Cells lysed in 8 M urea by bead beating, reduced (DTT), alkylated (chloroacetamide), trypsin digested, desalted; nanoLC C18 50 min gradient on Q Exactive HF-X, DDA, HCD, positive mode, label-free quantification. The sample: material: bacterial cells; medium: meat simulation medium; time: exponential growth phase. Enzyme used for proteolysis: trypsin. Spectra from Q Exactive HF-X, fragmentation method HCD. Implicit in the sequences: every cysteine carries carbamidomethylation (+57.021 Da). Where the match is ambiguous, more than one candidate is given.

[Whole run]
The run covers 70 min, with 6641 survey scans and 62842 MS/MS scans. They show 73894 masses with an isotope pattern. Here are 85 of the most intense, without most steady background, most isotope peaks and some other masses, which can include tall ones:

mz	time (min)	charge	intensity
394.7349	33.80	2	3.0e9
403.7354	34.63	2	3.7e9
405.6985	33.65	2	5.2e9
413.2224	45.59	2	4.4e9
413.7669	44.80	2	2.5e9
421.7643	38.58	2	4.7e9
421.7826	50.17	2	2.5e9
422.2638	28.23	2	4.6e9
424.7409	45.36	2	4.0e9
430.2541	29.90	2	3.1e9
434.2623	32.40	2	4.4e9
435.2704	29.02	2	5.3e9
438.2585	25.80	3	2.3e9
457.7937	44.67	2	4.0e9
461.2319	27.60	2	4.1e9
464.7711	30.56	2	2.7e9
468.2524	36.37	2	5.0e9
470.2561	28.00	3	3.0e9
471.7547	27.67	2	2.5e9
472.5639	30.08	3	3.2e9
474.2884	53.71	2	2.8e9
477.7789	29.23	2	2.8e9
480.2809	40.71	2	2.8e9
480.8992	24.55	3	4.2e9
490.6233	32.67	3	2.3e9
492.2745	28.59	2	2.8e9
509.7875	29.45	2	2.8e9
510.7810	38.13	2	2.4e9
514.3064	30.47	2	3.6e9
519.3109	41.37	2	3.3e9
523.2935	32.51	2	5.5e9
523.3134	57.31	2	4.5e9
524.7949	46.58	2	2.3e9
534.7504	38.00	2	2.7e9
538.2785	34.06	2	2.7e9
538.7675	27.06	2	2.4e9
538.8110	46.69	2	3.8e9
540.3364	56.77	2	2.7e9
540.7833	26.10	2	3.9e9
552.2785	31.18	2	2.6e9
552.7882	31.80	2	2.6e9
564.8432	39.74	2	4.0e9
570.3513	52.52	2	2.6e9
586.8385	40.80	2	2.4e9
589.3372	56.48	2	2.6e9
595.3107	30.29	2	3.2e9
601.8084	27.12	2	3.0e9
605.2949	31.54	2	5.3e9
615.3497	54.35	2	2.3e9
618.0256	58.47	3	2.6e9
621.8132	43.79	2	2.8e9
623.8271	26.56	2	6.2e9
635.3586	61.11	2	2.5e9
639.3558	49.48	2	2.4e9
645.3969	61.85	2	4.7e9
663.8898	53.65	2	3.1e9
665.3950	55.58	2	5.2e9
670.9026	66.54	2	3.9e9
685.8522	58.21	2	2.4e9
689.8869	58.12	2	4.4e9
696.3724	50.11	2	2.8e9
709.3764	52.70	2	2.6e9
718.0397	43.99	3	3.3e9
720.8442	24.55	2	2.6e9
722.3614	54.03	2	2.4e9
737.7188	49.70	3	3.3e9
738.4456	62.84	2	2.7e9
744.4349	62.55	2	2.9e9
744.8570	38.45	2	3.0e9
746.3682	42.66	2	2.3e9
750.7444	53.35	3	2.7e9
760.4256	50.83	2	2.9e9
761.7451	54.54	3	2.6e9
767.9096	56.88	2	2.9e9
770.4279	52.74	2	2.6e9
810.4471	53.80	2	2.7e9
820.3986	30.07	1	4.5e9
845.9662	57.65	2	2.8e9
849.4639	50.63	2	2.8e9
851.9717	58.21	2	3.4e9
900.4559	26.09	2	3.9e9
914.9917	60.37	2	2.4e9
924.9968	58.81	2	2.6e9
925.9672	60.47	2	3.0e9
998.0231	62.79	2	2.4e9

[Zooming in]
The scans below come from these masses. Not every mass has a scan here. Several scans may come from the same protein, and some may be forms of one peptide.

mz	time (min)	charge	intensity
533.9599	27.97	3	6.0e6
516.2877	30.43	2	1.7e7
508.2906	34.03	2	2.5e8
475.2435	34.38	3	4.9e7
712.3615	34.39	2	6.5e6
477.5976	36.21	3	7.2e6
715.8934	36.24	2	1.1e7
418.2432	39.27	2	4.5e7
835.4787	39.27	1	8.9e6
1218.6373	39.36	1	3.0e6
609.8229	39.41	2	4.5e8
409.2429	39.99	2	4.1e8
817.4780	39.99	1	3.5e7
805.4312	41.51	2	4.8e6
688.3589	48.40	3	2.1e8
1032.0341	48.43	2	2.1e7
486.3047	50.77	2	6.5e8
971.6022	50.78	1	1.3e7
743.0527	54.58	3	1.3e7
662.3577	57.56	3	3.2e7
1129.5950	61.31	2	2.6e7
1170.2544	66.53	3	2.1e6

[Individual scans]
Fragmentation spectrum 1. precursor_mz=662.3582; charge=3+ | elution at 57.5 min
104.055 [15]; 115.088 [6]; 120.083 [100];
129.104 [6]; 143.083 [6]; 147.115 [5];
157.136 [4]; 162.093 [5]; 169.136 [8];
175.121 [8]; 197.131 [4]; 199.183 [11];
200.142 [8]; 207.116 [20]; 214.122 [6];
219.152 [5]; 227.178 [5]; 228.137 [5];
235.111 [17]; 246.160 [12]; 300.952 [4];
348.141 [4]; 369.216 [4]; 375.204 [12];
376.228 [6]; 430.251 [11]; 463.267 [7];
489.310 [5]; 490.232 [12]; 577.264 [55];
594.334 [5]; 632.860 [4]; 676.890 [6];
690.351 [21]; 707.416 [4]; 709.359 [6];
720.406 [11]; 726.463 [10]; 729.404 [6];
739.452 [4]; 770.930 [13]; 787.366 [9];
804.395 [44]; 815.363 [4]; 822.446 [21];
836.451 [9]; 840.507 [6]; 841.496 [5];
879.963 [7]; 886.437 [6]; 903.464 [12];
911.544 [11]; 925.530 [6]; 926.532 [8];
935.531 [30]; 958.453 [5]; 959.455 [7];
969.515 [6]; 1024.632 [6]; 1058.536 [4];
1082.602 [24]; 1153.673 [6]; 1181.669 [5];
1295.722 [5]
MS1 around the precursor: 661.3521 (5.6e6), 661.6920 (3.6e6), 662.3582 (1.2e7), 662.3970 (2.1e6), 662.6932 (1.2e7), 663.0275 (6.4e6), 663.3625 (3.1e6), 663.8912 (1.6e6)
Peptide call: ILTEHLDIFVNLSDEAR - 99%
From: DNA-directed RNA polymerase subunit alpha (rpoA, A0AAW9K5G6)
Fragment matches:
immonium F 120.08
y1 175.12
a2 199.18
internal NL-CO 200.14
internal VN 214.12
b2 227.18
internal NL 228.14
y2 246.16
y3 375.20
y4 490.23
y5 577.26
b5 594.33
y6 690.35
b6 707.42
y7-NH3 787.37
y7 804.40
b7 822.45
y8-NH3 886.44
y8 903.46
b8 935.53
b9 1082.60
a10 1153.67
b10 1181.67
b11 1295.72
Another precursor seems to contribute: LGFTGHMDVVPVGEIPWK, charge 3, m/z 661.35; its peaks: y1 147.12, y3 430.25, y6 729.40, y8 925.53, b9 958.45

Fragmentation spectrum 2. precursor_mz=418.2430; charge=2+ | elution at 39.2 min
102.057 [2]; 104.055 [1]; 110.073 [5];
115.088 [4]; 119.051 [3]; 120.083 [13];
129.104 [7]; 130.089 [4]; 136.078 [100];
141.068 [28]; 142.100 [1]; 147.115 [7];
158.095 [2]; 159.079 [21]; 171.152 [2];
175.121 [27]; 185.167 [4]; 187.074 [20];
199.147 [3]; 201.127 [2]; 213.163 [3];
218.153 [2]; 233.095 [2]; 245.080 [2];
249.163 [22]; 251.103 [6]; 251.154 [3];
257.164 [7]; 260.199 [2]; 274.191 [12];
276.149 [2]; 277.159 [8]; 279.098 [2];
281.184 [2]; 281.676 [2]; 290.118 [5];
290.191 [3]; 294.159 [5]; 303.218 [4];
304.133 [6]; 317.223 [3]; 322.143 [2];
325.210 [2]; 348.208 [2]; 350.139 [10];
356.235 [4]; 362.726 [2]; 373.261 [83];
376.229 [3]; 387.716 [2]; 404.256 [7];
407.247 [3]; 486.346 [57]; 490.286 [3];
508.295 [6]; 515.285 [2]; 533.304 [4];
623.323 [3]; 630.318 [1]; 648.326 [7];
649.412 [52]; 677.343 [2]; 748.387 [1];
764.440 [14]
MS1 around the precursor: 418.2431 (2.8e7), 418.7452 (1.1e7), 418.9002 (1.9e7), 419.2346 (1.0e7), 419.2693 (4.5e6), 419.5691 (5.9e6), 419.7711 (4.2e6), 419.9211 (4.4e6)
Peptide call: ADYIVVR - 99%
From: Peptide deformylase (def, A0AAW9JU44)
Fragment matches:
immonium Y 136.08
y1-NH3 158.10
a2 159.08
internal VV-CO 171.15
y1 175.12
internal IV-CO 185.17
b2 187.07
internal VV 199.15
internal IV 213.16
internal YI-CO 249.16
y2-NH3 257.16
y2 274.19
internal YI 277.16
a3 322.14
y5(2+) 325.21
b3 350.14
y3-NH3 356.24
y3 373.26
internal YIV 376.23
y4 486.35
y5 649.41
y6 764.44
Another precursor seems to contribute: GVHLTVDESGLK, charge 3, m/z 418.90; its peaks: y1 147.12, y2 260.20, b3 294.16, y3 317.22, y4 404.26, b4 407.25, b5 508.30, y5 533.30, y6 648.33

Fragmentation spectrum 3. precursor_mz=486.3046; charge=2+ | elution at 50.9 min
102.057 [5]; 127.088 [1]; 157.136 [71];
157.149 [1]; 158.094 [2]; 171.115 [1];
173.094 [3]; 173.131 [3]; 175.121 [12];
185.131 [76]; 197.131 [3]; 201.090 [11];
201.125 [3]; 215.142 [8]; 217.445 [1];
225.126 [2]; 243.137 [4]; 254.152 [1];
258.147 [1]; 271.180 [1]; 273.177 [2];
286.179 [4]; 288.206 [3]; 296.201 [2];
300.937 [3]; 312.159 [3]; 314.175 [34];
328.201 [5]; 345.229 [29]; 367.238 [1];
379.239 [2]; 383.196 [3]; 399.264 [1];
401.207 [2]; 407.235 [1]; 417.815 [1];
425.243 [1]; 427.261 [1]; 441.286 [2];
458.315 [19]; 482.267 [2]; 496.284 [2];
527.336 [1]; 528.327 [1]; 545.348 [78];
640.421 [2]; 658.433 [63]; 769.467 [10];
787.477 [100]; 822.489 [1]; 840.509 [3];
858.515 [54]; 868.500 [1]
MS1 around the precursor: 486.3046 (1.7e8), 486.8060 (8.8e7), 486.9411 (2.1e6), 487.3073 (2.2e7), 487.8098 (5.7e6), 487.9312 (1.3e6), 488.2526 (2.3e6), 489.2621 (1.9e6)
Peptide call: LAELSLGLR - 99%
From: DNA-directed RNA polymerase subunit alpha (rpoA, A0AAW9K5G6)
Fragment matches:
immonium E 102.06
a2 157.14
y1-NH3 158.09
internal LG 171.12
internal AE-CO 173.09
internal LS-CO 173.13
y1 175.12
b2 185.13
internal AE 201.09
internal LS 201.13
internal EL-CO 215.14
internal EL-H2O 225.13
internal EL 243.14
internal SLG 258.15
y2-NH3 271.18
y5(2+) 273.18
a3 286.18
y2 288.21
b3 314.18
y3-NH3 328.20
y3 345.23
a4 399.26
internal AELS 401.21
b4 427.26
y4-NH3 441.29
y4 458.32
b5-H2O 496.28
y5-H2O 527.34
y5 545.35
y6-H2O 640.42
y6 658.43
y7-H2O 769.47
y7 787.48
y8-H2O 840.51
y8 858.52

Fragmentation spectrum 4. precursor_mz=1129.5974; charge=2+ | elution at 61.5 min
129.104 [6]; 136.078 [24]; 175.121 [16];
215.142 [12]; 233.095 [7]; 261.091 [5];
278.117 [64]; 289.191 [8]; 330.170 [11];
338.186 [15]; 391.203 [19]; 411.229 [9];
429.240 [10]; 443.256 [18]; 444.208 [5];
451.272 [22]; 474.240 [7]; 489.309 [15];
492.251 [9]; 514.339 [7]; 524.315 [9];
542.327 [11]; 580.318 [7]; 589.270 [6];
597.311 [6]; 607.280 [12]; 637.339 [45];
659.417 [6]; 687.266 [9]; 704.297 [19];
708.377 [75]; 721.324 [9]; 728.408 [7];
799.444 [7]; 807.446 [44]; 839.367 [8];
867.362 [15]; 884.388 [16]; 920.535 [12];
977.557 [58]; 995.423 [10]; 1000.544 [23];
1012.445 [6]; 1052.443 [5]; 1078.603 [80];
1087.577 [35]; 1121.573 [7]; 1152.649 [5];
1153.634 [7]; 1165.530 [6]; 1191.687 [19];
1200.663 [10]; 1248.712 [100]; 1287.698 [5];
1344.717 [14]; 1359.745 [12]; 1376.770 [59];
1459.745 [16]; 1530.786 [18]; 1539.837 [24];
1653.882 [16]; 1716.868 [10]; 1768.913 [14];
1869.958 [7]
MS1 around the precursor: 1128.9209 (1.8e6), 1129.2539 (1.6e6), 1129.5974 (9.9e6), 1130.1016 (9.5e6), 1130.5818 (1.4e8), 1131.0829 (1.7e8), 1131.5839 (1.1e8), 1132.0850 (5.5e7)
Peptide call: LTLDVWADGSISPEDAVSLAAK - 99%
From: DNA-directed RNA polymerase subunit alpha (rpoA, A0AAW9K5G6)
Fragment matches:
y1-H2O 129.10
b2 215.14
y3 289.19
b4 443.26
y5 489.31
b5-H2O 524.32
b5 542.33
y7 659.42
b6 728.41
b7 799.44
y10 1000.54
y11 1087.58
y12 1200.66
y13 1287.70
y14 1344.72
y15 1459.75
y16 1530.79
y17 1716.87
Another precursor seems to contribute: YNLTDNYQGLTGLVAGELYR, charge 2, m/z 1130.58; its peaks: y1 175.12, b2 278.12, y2 338.19, b3 391.20, y3 451.27, b4 492.25, y4 580.32, b5 607.28, y5 637.34, y6 708.38, b6 721.32, y7 807.45, b7 884.39, y8 920.54, y9 977.56, b8 1012.45, y10 1078.60, y11 1191.69, y12 1248.71, y13 1376.77, y14 1539.84, y15 1653.88, y16 1768.91, y17 1869.96

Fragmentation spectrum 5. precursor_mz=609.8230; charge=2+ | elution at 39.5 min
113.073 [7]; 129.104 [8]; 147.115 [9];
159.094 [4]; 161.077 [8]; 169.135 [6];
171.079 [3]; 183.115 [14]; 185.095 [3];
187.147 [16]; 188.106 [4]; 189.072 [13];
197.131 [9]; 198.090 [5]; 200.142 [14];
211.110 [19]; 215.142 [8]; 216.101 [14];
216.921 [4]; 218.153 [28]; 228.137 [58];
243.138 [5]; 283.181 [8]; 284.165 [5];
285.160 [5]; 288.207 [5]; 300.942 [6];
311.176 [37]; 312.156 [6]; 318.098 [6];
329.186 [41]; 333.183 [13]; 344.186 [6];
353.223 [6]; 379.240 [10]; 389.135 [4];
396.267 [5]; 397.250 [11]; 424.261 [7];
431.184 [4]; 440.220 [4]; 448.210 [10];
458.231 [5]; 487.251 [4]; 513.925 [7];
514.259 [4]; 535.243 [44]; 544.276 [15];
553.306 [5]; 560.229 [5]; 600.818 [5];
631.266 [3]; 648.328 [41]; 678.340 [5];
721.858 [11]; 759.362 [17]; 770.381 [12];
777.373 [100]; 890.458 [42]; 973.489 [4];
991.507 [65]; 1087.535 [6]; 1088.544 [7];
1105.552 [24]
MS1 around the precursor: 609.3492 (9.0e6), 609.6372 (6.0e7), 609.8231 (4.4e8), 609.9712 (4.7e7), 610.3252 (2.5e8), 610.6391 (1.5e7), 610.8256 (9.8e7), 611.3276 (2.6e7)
Peptide call: INTIEISDDAK - 99%
From: DNA-directed RNA polymerase subunit alpha (rpoA, A0AAW9K5G6)
Fragment matches:
y1-H2O 129.10
y1 147.12
internal TI-CO 187.15
internal NT-CO 188.11
internal TI-H2O 197.13
internal NT-H2O 198.09
a2 200.14
b2-NH3 211.11
internal TI 215.14
internal NT 216.10
y2 218.15
b2 228.14
internal IE 243.14
b3-H2O 311.18
b3-NH3 312.16
internal SDD 318.10
b3 329.19
y3 333.18
internal TIE 344.19
internal SDDA 389.14
b4-H2O 424.26
y4-NH3 431.18
y4 448.21
internal NTIE 458.23
y9-H2O(2+) 487.25
y5 535.24
y10-H2O(2+) 544.28
b5-H2O 553.31
parent-H2O(2+) 600.82
y6 648.33
y7-H2O 759.36
y7 777.37
y8 890.46
y9-H2O 973.49
y9 991.51
y10-H2O 1087.54
y10-H2O isotope 1088.54
y10 1105.55

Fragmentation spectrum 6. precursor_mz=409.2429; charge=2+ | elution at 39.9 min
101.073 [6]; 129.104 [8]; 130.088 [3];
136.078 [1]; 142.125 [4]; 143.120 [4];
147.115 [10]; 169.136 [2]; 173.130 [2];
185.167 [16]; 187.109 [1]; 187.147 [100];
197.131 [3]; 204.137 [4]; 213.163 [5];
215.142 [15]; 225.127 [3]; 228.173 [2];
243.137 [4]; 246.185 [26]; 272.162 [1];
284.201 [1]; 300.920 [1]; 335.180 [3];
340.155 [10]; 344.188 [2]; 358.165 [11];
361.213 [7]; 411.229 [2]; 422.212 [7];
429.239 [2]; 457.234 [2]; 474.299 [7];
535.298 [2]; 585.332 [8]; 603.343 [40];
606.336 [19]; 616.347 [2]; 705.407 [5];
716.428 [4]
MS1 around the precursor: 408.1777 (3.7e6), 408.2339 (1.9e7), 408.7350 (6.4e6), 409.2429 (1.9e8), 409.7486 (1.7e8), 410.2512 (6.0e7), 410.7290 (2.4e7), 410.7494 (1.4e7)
Peptide call: TIEIDVK - 99%
From: DNA-directed RNA polymerase subunit alpha (rpoA, A0AAW9K5G6)
Fragment matches:
y1-H2O 129.10
y1-NH3 130.09
y1 147.12
a2 187.15
b2-H2O 197.13
b2 215.14
internal IE-H2O 225.13
y2-H2O 228.17
internal IE 243.14
y2 246.19
internal EID-H2O 340.16
b3 344.19
internal EID 358.17
y3 361.21
internal EIDV 457.23
y4 474.30
y5-H2O 585.33
y5 603.34
y6 716.43
Another precursor seems to contribute: IVAISMGK, charge 2, m/z 409.75; its peaks: y2 204.14, b2 213.16, b3 284.20, y3 335.18, y4 422.21, y5 535.30, y6 606.34, y7 705.41

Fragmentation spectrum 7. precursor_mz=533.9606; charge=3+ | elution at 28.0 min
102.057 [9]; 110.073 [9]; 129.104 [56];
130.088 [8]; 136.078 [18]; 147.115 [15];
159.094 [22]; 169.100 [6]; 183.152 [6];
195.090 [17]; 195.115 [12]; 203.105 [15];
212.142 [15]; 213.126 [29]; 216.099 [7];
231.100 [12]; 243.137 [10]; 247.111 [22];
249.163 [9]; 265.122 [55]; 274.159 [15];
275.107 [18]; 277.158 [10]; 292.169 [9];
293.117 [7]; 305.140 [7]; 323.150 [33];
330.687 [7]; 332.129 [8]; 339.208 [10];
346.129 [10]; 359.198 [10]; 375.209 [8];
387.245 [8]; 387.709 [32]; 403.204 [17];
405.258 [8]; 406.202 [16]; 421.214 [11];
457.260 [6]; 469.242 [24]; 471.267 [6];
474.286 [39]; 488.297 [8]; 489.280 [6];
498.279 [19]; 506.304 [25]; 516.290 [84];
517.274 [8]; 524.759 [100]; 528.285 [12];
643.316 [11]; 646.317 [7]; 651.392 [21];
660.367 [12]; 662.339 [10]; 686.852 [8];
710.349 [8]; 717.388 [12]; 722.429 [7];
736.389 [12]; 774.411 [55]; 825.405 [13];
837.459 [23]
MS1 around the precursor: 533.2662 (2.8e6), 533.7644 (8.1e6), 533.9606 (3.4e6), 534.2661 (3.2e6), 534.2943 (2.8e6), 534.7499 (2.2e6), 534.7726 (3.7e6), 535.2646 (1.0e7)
Peptide call: KVEIMVEKEETHK - 90%
From: DNA-directed RNA polymerase subunit alpha (rpoA, A0AAW9K5G6)
Fragment matches:
immonium H 110.07
y1-NH3 130.09
y1 147.12
b5-H2O(2+) 292.17
b3-H2O 339.21
parent-NH3(3+) 528.29
y5 643.32
y11(2+) 686.85
y12(2+) 736.39

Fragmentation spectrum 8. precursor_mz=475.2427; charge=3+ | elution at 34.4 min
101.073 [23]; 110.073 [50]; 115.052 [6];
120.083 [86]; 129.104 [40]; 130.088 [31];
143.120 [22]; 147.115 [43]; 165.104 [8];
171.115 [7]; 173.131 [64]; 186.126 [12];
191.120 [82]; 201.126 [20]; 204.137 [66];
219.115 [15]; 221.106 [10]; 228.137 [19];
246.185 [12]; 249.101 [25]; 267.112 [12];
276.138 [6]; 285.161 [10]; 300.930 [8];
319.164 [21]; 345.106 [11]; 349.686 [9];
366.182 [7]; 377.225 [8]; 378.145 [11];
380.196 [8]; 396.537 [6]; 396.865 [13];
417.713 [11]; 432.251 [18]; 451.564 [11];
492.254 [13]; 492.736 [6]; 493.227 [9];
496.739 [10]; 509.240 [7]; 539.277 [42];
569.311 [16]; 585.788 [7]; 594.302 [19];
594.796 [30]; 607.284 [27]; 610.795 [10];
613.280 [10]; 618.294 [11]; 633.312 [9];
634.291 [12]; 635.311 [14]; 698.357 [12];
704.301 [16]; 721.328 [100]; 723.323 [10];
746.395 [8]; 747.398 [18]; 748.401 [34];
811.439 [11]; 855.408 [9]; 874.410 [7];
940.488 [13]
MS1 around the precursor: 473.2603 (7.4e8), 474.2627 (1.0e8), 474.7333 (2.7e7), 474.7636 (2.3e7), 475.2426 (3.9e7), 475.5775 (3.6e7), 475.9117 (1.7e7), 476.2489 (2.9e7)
Peptide call: AFQHEIEHLDGK - 99%
From: Peptide deformylase (def, A0AAW9JU44)
Fragment matches:
immonium Q 101.07
immonium H 110.07
immonium F 120.08
y1-H2O 129.10
y1-NH3 130.09
y1 147.12
y2-H2O 186.13
a2 191.12
y2 204.14
b2 219.12
internal HE-H2O 249.10
internal HE 267.11
internal FQ 276.14
y5(2+) 285.16
y3 319.16
internal HLD 366.18
internal HEI 380.20
y4 432.25
y11(3+) 451.56
b8(2+) 496.74
internal HEIE 509.24
y9(2+) 539.28
y5 569.31
y10-H2O(2+) 594.30
y10-NH3(2+) 594.80
b10(2+) 610.80
b5 613.28
y6 698.36
y7 811.44
b7 855.41
y8 940.49
Another precursor seems to contribute: GGLNDDMVK, charge 2, m/z 474.73; its peaks: b2 115.05, b3 228.14, y2 246.19, y3 377.23, y4 492.25, y5 607.28, y6 721.33

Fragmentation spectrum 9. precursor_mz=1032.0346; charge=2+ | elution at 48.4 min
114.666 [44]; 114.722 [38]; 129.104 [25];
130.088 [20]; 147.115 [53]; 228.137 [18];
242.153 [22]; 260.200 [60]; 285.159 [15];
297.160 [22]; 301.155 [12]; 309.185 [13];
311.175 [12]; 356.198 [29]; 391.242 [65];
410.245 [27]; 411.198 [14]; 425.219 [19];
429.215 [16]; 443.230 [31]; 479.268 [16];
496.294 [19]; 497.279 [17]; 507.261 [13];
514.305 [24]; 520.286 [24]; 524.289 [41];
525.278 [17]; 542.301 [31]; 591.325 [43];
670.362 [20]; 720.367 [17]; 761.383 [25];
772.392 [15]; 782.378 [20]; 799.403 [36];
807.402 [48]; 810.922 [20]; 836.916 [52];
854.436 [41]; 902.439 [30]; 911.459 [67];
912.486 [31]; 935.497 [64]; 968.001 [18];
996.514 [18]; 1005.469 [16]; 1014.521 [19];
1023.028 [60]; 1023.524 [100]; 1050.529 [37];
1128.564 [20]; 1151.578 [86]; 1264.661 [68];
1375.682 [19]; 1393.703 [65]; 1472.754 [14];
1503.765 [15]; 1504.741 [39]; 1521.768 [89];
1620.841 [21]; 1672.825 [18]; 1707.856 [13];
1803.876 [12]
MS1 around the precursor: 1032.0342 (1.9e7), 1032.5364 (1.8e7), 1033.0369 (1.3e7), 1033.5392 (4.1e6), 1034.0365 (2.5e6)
Peptide call: AGINSVQELTDKSEAEMIK - 99%
From: DNA-directed RNA polymerase subunit alpha (rpoA, A0AAW9K5G6)
Fragment matches:
y1-H2O 129.10
y1-NH3 130.09
y1 147.12
internal IN 228.14
b3 242.15
y2 260.20
internal GIN 285.16
internal NSV 301.16
b4 356.20
y3 391.24
b5-H2O 425.22
internal NSVQ 429.22
b5 443.23
a6 514.31
y4 520.29
b6-H2O 524.29
b6-NH3 525.28
b6 542.30
y5 591.33
b7 670.36
y6 720.37
y13(2+) 761.38
b15(2+) 772.39
b8-NH3 782.38
b8 799.40
y7 807.40
y14(2+) 810.92
b16(2+) 836.92
y15(2+) 854.44
b17(2+) 902.44
y16(2+) 911.46
b9 912.49
y8 935.50
y17(2+) 968.00
y18(2+) 996.51
parent-H2O(2+) 1023.03
parent-NH3(2+) 1023.52
y9 1050.53
b11 1128.56
y10 1151.58
y11 1264.66
y12-H2O 1375.68
y12 1393.70
b14 1472.75
y13-H2O 1503.77
y13-NH3 1504.74
y13 1521.77
y14 1620.84
b16 1672.83
y15 1707.86
b17 1803.88

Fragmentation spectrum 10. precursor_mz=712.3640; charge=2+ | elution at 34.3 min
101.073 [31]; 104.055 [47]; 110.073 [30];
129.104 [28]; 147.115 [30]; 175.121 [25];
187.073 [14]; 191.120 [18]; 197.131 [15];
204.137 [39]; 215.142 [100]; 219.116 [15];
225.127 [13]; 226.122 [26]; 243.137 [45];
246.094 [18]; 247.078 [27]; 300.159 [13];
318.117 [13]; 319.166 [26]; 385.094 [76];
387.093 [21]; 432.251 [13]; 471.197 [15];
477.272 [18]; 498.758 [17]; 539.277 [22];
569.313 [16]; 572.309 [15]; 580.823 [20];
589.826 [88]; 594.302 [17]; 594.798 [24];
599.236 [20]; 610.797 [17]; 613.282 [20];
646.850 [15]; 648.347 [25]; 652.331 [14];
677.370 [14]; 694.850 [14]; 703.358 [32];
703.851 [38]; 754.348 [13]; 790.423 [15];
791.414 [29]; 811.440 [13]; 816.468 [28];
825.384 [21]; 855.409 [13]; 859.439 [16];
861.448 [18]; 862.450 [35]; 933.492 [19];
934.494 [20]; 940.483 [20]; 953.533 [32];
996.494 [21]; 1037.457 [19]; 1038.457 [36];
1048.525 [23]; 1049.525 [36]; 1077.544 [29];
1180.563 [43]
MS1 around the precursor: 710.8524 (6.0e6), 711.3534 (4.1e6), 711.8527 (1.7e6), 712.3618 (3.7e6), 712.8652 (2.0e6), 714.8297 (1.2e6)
The same neutral mass as scan 8, in a different charge state and at about the same time. Shared peaks include that scan's y1, y2, y3, y4, y5, y7, y8 and y9(2+).
Peptide call: AFQHEIEHLDGK - 99%
From: Peptide deformylase (def, A0AAW9JU44)
Fragment matches:
immonium Q 101.07
immonium H 110.07
y1-H2O 129.10
y1 147.12
a2 191.12
y2 204.14
b2 219.12
y3 319.17
y4 432.25
y9(2+) 539.28
y5 569.31
y10-H2O(2+) 594.30
y10-NH3(2+) 594.80
b10(2+) 610.80
b5 613.28
parent-H2O(2+) 703.36
parent-NH3(2+) 703.85
y7 811.44
b7 855.41
y8 940.48
y9 1077.54

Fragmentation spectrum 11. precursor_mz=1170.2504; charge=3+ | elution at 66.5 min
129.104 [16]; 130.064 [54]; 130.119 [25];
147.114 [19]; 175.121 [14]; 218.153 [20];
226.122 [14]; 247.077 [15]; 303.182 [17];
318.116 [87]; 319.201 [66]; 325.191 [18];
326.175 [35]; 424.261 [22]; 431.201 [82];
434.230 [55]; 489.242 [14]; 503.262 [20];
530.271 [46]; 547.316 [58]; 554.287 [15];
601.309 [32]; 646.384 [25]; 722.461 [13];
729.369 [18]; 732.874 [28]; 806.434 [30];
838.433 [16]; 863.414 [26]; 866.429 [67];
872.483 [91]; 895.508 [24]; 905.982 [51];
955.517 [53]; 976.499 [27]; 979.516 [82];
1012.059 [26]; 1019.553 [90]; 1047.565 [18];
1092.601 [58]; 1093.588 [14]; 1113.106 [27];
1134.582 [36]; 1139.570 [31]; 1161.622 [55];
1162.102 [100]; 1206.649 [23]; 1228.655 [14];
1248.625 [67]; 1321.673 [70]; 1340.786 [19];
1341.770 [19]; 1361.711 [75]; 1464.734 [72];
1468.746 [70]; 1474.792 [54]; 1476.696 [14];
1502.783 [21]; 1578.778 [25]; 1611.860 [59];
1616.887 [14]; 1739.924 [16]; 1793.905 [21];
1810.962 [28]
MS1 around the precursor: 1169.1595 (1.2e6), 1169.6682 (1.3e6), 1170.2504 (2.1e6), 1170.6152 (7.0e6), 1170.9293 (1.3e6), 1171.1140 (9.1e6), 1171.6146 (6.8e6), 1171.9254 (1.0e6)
Peptide call: GPAVVTAADITYDSDVEILNPDLYICTVAEGAR - 90%
From: DNA-directed RNA polymerase subunit alpha (rpoA, A0AAW9K5G6)
Fragment matches:
y1 175.12
b3 226.12
y3 303.18
b4 325.19
b5 424.26
y5 503.26
y13(2+) 732.87
y8 863.41
b10 895.51
y9 976.50
y10 1139.57
y13 1464.73
b15 1476.70
y14 1578.78
Another precursor seems to contribute: DMAIVAQHLLNDFPEVLDTAK, charge 2, m/z 1170.61; its peaks: y1 147.11, y2 218.15, b2 247.08, b3 318.12, y3 319.20, b4 431.20, y4 434.23, b5 530.27, y5 547.32, b6 601.31, y6 646.38, b7 729.37, b8 866.43, y8 872.48, b9 979.52, y9 1019.55, b10 1092.60, y10 1134.58, b11 1206.65, y11 1248.63, b12 1321.67, y12 1361.71, b13 1468.75, y13 1474.79, y14 1611.86, y15 1739.92, b16 1793.91, y16 1810.96

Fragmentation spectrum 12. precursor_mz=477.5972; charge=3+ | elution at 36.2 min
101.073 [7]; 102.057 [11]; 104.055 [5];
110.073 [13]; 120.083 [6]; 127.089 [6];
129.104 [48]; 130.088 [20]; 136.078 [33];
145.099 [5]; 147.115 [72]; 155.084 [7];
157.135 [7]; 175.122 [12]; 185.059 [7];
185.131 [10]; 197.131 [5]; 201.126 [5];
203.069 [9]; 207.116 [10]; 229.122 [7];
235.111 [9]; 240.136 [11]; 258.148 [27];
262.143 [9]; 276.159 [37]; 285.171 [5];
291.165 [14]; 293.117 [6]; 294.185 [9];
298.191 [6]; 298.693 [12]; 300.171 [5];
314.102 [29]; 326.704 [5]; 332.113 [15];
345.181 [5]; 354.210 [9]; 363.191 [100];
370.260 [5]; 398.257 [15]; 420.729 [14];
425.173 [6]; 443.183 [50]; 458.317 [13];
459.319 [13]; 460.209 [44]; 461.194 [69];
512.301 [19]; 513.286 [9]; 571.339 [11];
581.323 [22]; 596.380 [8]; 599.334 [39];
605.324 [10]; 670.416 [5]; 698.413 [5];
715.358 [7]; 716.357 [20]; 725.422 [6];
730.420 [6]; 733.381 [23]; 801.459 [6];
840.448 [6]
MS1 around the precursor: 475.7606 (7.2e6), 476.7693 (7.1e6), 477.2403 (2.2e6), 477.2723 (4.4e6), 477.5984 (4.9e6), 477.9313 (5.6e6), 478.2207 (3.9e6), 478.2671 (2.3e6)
Peptide call: RAGINSVQELTDK - 99%
From: DNA-directed RNA polymerase subunit alpha (rpoA, A0AAW9K5G6)
Fragment matches:
immonium Q 101.07
immonium E 102.06
y1-H2O 129.10
y1-NH3 130.09
y1 147.12
y2 262.14
b3 285.17
b6-H2O(2+) 291.17
b6(2+) 300.17
y3-H2O 345.18
y3 363.19
a4 370.26
b4 398.26
b5 512.30
a6 571.34
b6-H2O 581.32
b6 599.33
y5 605.32
y6-NH3 716.36
y6 733.38

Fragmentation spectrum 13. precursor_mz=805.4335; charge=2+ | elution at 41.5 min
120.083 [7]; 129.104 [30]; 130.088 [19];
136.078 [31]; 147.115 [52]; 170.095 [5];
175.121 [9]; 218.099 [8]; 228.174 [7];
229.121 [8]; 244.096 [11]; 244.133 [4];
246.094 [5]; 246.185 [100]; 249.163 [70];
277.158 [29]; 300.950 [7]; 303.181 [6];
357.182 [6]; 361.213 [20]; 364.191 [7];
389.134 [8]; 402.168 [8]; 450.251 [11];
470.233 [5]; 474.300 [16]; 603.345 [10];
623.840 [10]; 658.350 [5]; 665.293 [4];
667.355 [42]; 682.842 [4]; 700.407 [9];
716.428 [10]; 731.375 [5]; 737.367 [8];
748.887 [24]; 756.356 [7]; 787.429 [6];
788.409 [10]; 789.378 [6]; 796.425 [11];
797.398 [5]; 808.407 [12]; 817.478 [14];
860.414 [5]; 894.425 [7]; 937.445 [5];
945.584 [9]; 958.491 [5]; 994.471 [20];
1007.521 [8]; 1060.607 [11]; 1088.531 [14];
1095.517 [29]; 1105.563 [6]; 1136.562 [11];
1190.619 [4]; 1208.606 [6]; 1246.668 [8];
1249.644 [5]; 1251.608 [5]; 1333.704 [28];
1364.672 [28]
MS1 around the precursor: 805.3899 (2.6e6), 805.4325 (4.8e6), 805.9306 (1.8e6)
Relative to scan 6, this peptide measures about 792.38 Da heavier. The peaks in common include that scan's y1, y2, y3, y4, y5 and y6. Moved by the same mass: scan 6's b2 to 1007.52 (b9 here), b3 to 1136.56 (b10 here).
Peptide call: LYSGEDKTIEIDVK - 99%
From: DNA-directed RNA polymerase subunit alpha (rpoA, A0AAW9K5G6)
Fragment matches:
y1-H2O 129.10
y1-NH3 130.09
immonium Y 136.08
y1 147.12
y2-H2O 228.17
internal ID 229.12
internal DK 244.13
y2 246.19
a2 249.16
b2 277.16
y3 361.21
b3 364.19
internal SGED 389.13
y4 474.30
y5 603.35
y11(2+) 623.84
y12-H2O(2+) 658.35
b6 665.29
y12(2+) 667.36
b12(2+) 682.84
y6 716.43
y13(2+) 748.89
parent-H2O(2+) 796.43
y7 817.48
b8 894.43
b9 1007.52
y9 1060.61
b10 1136.56
y11 1246.67
b11 1249.64
y12 1333.70
b12 1364.67

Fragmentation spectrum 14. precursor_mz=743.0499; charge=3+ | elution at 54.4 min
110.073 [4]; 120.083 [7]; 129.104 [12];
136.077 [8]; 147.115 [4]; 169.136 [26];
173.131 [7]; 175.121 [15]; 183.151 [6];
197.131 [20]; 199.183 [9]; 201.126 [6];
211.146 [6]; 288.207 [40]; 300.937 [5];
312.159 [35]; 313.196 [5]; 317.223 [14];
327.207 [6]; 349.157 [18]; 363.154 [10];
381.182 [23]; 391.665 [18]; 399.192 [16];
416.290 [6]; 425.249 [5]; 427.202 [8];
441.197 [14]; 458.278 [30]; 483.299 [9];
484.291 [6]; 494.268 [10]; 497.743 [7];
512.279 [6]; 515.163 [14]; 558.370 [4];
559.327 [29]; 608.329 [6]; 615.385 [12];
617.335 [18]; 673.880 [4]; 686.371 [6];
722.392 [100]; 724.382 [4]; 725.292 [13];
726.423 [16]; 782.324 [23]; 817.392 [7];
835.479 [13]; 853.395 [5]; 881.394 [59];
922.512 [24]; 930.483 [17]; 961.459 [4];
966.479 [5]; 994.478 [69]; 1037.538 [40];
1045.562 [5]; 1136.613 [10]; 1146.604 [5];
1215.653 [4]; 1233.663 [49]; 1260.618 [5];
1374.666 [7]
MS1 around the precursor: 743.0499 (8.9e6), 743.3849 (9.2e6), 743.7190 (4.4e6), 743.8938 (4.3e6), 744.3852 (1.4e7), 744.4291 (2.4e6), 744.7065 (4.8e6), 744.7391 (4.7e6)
Peptide call: HDDM(ox)PIGVLPVDSIYTPVSR - 99%
From: DNA-directed RNA polymerase subunit alpha (rpoA, A0AAW9K5G6)
Fragment matches:
immonium H 110.07
immonium Y 136.08
internal PV-CO 169.14
internal SI-CO 173.13
y1 175.12
internal PI-CO 183.15
internal PV 197.13
internal SI 201.13
internal PI 211.15
internal PVD 312.16
b6(2+) 363.15
b7(2+) 391.67
internal PVDS 399.19
b8(2+) 441.20
y4 458.28
b9(2+) 497.74
internal PVDSI 512.28
b4 515.16
y5 559.33
y11-H2O(2+) 608.33
y11(2+) 617.34
y12(2+) 673.88
y6 722.39
b7 782.32
b8-CH4SO 817.39
y7 835.48
a8 853.40
b8 881.39
y8 922.51
b9-CH4SO 930.48
a9 966.48
b9 994.48
y9 1037.54
y10 1136.61
y11-H2O 1215.65
y11 1233.66

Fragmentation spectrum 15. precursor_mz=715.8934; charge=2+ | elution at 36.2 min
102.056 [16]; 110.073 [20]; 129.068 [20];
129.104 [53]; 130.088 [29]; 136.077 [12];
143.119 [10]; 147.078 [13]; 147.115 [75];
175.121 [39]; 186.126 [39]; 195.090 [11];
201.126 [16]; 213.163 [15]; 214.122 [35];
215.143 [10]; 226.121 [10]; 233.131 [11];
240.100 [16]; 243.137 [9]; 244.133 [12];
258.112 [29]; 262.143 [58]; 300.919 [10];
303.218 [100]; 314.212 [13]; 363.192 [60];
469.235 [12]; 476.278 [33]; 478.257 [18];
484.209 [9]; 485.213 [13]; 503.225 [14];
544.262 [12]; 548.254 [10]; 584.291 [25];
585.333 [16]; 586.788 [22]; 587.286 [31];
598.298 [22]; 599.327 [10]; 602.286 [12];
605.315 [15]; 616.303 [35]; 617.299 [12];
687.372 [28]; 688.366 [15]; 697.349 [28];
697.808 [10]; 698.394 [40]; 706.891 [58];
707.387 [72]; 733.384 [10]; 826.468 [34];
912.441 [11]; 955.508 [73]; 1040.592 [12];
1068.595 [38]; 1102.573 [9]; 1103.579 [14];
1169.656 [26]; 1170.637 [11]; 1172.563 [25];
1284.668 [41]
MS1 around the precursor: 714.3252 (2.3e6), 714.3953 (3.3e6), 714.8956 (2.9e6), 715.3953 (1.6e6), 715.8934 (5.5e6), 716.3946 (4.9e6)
The same neutral mass as scan 12, in a different charge state and at about the same time. Shared peaks include that scan's b6, y1, y2, y3, y5 and y6.
Peptide call: RAGINSVQELTDK - 99%
From: DNA-directed RNA polymerase subunit alpha (rpoA, A0AAW9K5G6)
Fragment matches:
immonium E 102.06
y1-H2O 129.10
y1-NH3 130.09
y1 147.12
y2-H2O 244.13
y2 262.14
y3 363.19
y4 476.28
b9(2+) 478.26
b11(2+) 585.33
b6 599.33
y5 605.32
b7 698.39
parent-H2O(2+) 706.89
parent-NH3(2+) 707.39
y6 733.38
b8 826.47
b9 955.51
a10 1040.59
b10 1068.60
b11 1169.66
b12 1284.67

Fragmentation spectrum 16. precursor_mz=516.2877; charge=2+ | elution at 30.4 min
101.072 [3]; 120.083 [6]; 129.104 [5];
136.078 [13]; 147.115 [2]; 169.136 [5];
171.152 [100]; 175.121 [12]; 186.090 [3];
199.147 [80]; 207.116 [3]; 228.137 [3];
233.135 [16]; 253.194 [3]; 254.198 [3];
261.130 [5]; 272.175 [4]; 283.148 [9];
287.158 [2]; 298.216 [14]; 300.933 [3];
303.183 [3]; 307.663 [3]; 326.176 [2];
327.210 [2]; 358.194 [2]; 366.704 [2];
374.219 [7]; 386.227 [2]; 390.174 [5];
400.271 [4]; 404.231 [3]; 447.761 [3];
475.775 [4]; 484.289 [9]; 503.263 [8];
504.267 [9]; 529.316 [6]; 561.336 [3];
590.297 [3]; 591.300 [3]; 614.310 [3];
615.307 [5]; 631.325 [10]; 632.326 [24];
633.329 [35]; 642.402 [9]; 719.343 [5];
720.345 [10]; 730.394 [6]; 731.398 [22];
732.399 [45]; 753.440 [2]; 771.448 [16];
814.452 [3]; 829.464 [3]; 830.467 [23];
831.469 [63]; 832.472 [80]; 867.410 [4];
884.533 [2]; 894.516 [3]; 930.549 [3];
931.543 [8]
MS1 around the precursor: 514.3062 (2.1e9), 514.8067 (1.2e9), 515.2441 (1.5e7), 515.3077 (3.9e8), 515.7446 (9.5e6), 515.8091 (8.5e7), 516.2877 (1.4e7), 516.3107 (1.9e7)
Peptide call: M(ox)IEIEKPR - 90%
From: DNA-directed RNA polymerase subunit alpha (rpoA, A0AAW9K5G6)
Fragment matches:
y1 175.12
a2 233.14
b2 261.13
y2 272.18
b3-CH4SO 326.18
y6(2+) 386.23
b3 390.17
y3 400.27
parent-CH4SO(2+) 484.29
b4 503.26
y4 529.32
y5 642.40
y6-H2O 753.44
y6 771.45
y7 884.53

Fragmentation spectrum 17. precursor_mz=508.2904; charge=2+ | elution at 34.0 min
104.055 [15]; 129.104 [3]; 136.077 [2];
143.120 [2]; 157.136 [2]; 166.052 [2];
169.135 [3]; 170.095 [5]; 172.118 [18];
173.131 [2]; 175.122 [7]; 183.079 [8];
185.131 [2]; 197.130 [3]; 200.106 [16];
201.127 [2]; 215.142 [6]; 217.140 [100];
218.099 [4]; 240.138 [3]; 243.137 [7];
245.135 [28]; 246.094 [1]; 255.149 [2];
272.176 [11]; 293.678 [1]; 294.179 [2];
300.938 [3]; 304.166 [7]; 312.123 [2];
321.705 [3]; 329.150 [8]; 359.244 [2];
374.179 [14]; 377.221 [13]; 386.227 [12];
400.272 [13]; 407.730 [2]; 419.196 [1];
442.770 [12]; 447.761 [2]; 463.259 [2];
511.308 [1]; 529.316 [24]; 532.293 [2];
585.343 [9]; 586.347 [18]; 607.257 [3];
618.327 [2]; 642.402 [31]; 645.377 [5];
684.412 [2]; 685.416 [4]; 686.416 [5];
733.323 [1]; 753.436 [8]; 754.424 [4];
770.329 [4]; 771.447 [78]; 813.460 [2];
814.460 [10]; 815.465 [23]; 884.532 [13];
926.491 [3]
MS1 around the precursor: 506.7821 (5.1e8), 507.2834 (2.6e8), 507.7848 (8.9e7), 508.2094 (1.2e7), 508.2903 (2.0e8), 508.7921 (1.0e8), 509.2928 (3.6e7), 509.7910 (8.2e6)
Against scan 16, the neutral mass is about 15.99 Da lighter. Shared peaks include scan 16's y1, y2, y3, y4, y5, y6, y6(2+) and y7. Moved by the same mass: that scan's b2 to 245.14, b3 to 374.18.
Peptide call: MIEIEKPR - 99%
From: DNA-directed RNA polymerase subunit alpha (rpoA, A0AAW9K5G6)
Fragment matches:
immonium M 104.06
y1 175.12
internal IE-CO 215.14
a2 217.14
internal IE 243.14
b2 245.14
y2-NH3 255.15
y2 272.18
y5(2+) 321.71
b3 374.18
y6-H2O(2+) 377.22
y6(2+) 386.23
y3 400.27
y7(2+) 442.77
y4-H2O 511.31
y4 529.32
y5 642.40
y6-H2O 753.44
y6-NH3 754.42
y6 771.45
y7 884.53
Another precursor seems to contribute: AQEVPEAIR, charge 2, m/z 506.78; its peaks: b2 200.11, b3 329.15, y3 359.24, y5 585.34, y6 684.41, y7 813.46

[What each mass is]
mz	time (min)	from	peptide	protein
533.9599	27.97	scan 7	KVEIMVEKEETHK	rpoA
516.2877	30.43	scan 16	M(ox)IEIEKPR	rpoA
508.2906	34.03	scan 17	MIEIEKPR	rpoA
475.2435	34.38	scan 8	AFQHEIEHLDGK	def
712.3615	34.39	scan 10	AFQHEIEHLDGK	def
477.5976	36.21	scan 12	RAGINSVQELTDK	rpoA
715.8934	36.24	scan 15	RAGINSVQELTDK	rpoA
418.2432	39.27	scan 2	ADYIVVR	def
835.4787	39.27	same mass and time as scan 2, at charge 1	ADYIVVR	def
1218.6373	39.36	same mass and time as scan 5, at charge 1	INTIEISDDAK	rpoA
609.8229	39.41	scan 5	INTIEISDDAK	rpoA
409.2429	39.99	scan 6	TIEIDVK	rpoA
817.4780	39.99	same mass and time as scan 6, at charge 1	TIEIDVK	rpoA
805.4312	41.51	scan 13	LYSGEDKTIEIDVK	rpoA
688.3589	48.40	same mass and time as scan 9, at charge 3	AGINSVQELTDKSEAEMIK	rpoA
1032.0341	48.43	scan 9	AGINSVQELTDKSEAEMIK	rpoA
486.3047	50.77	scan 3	LAELSLGLR	rpoA
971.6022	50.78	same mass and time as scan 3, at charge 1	LAELSLGLR	rpoA
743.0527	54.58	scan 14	HDDM(ox)PIGVLPVDSIYTPVSR	rpoA
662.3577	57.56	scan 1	ILTEHLDIFVNLSDEAR	rpoA
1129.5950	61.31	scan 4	LTLDVWADGSISPEDAVSLAAK	rpoA
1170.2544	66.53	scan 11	GPAVVTAADITYDSDVEILNPDLYICTVAEGAR	rpoA

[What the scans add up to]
- Scans 1, 3, 4, 5, 6, 7, 9, 11, 12, 13, 14, 15, 16 and 17: 12 peptides of DNA-directed RNA polymerase subunit alpha (rpoA, A0AAW9K5G6). These scans cover residues 1-19, 89-135, 156-175, 194-245, 268-287 and 303-311 of its 314 residues.
- Scans 2, 8 and 10: 2 peptides of Peptide deformylase (def, A0AAW9JU44). These scans cover residues 103-109 and 129-140 of its 164 residues.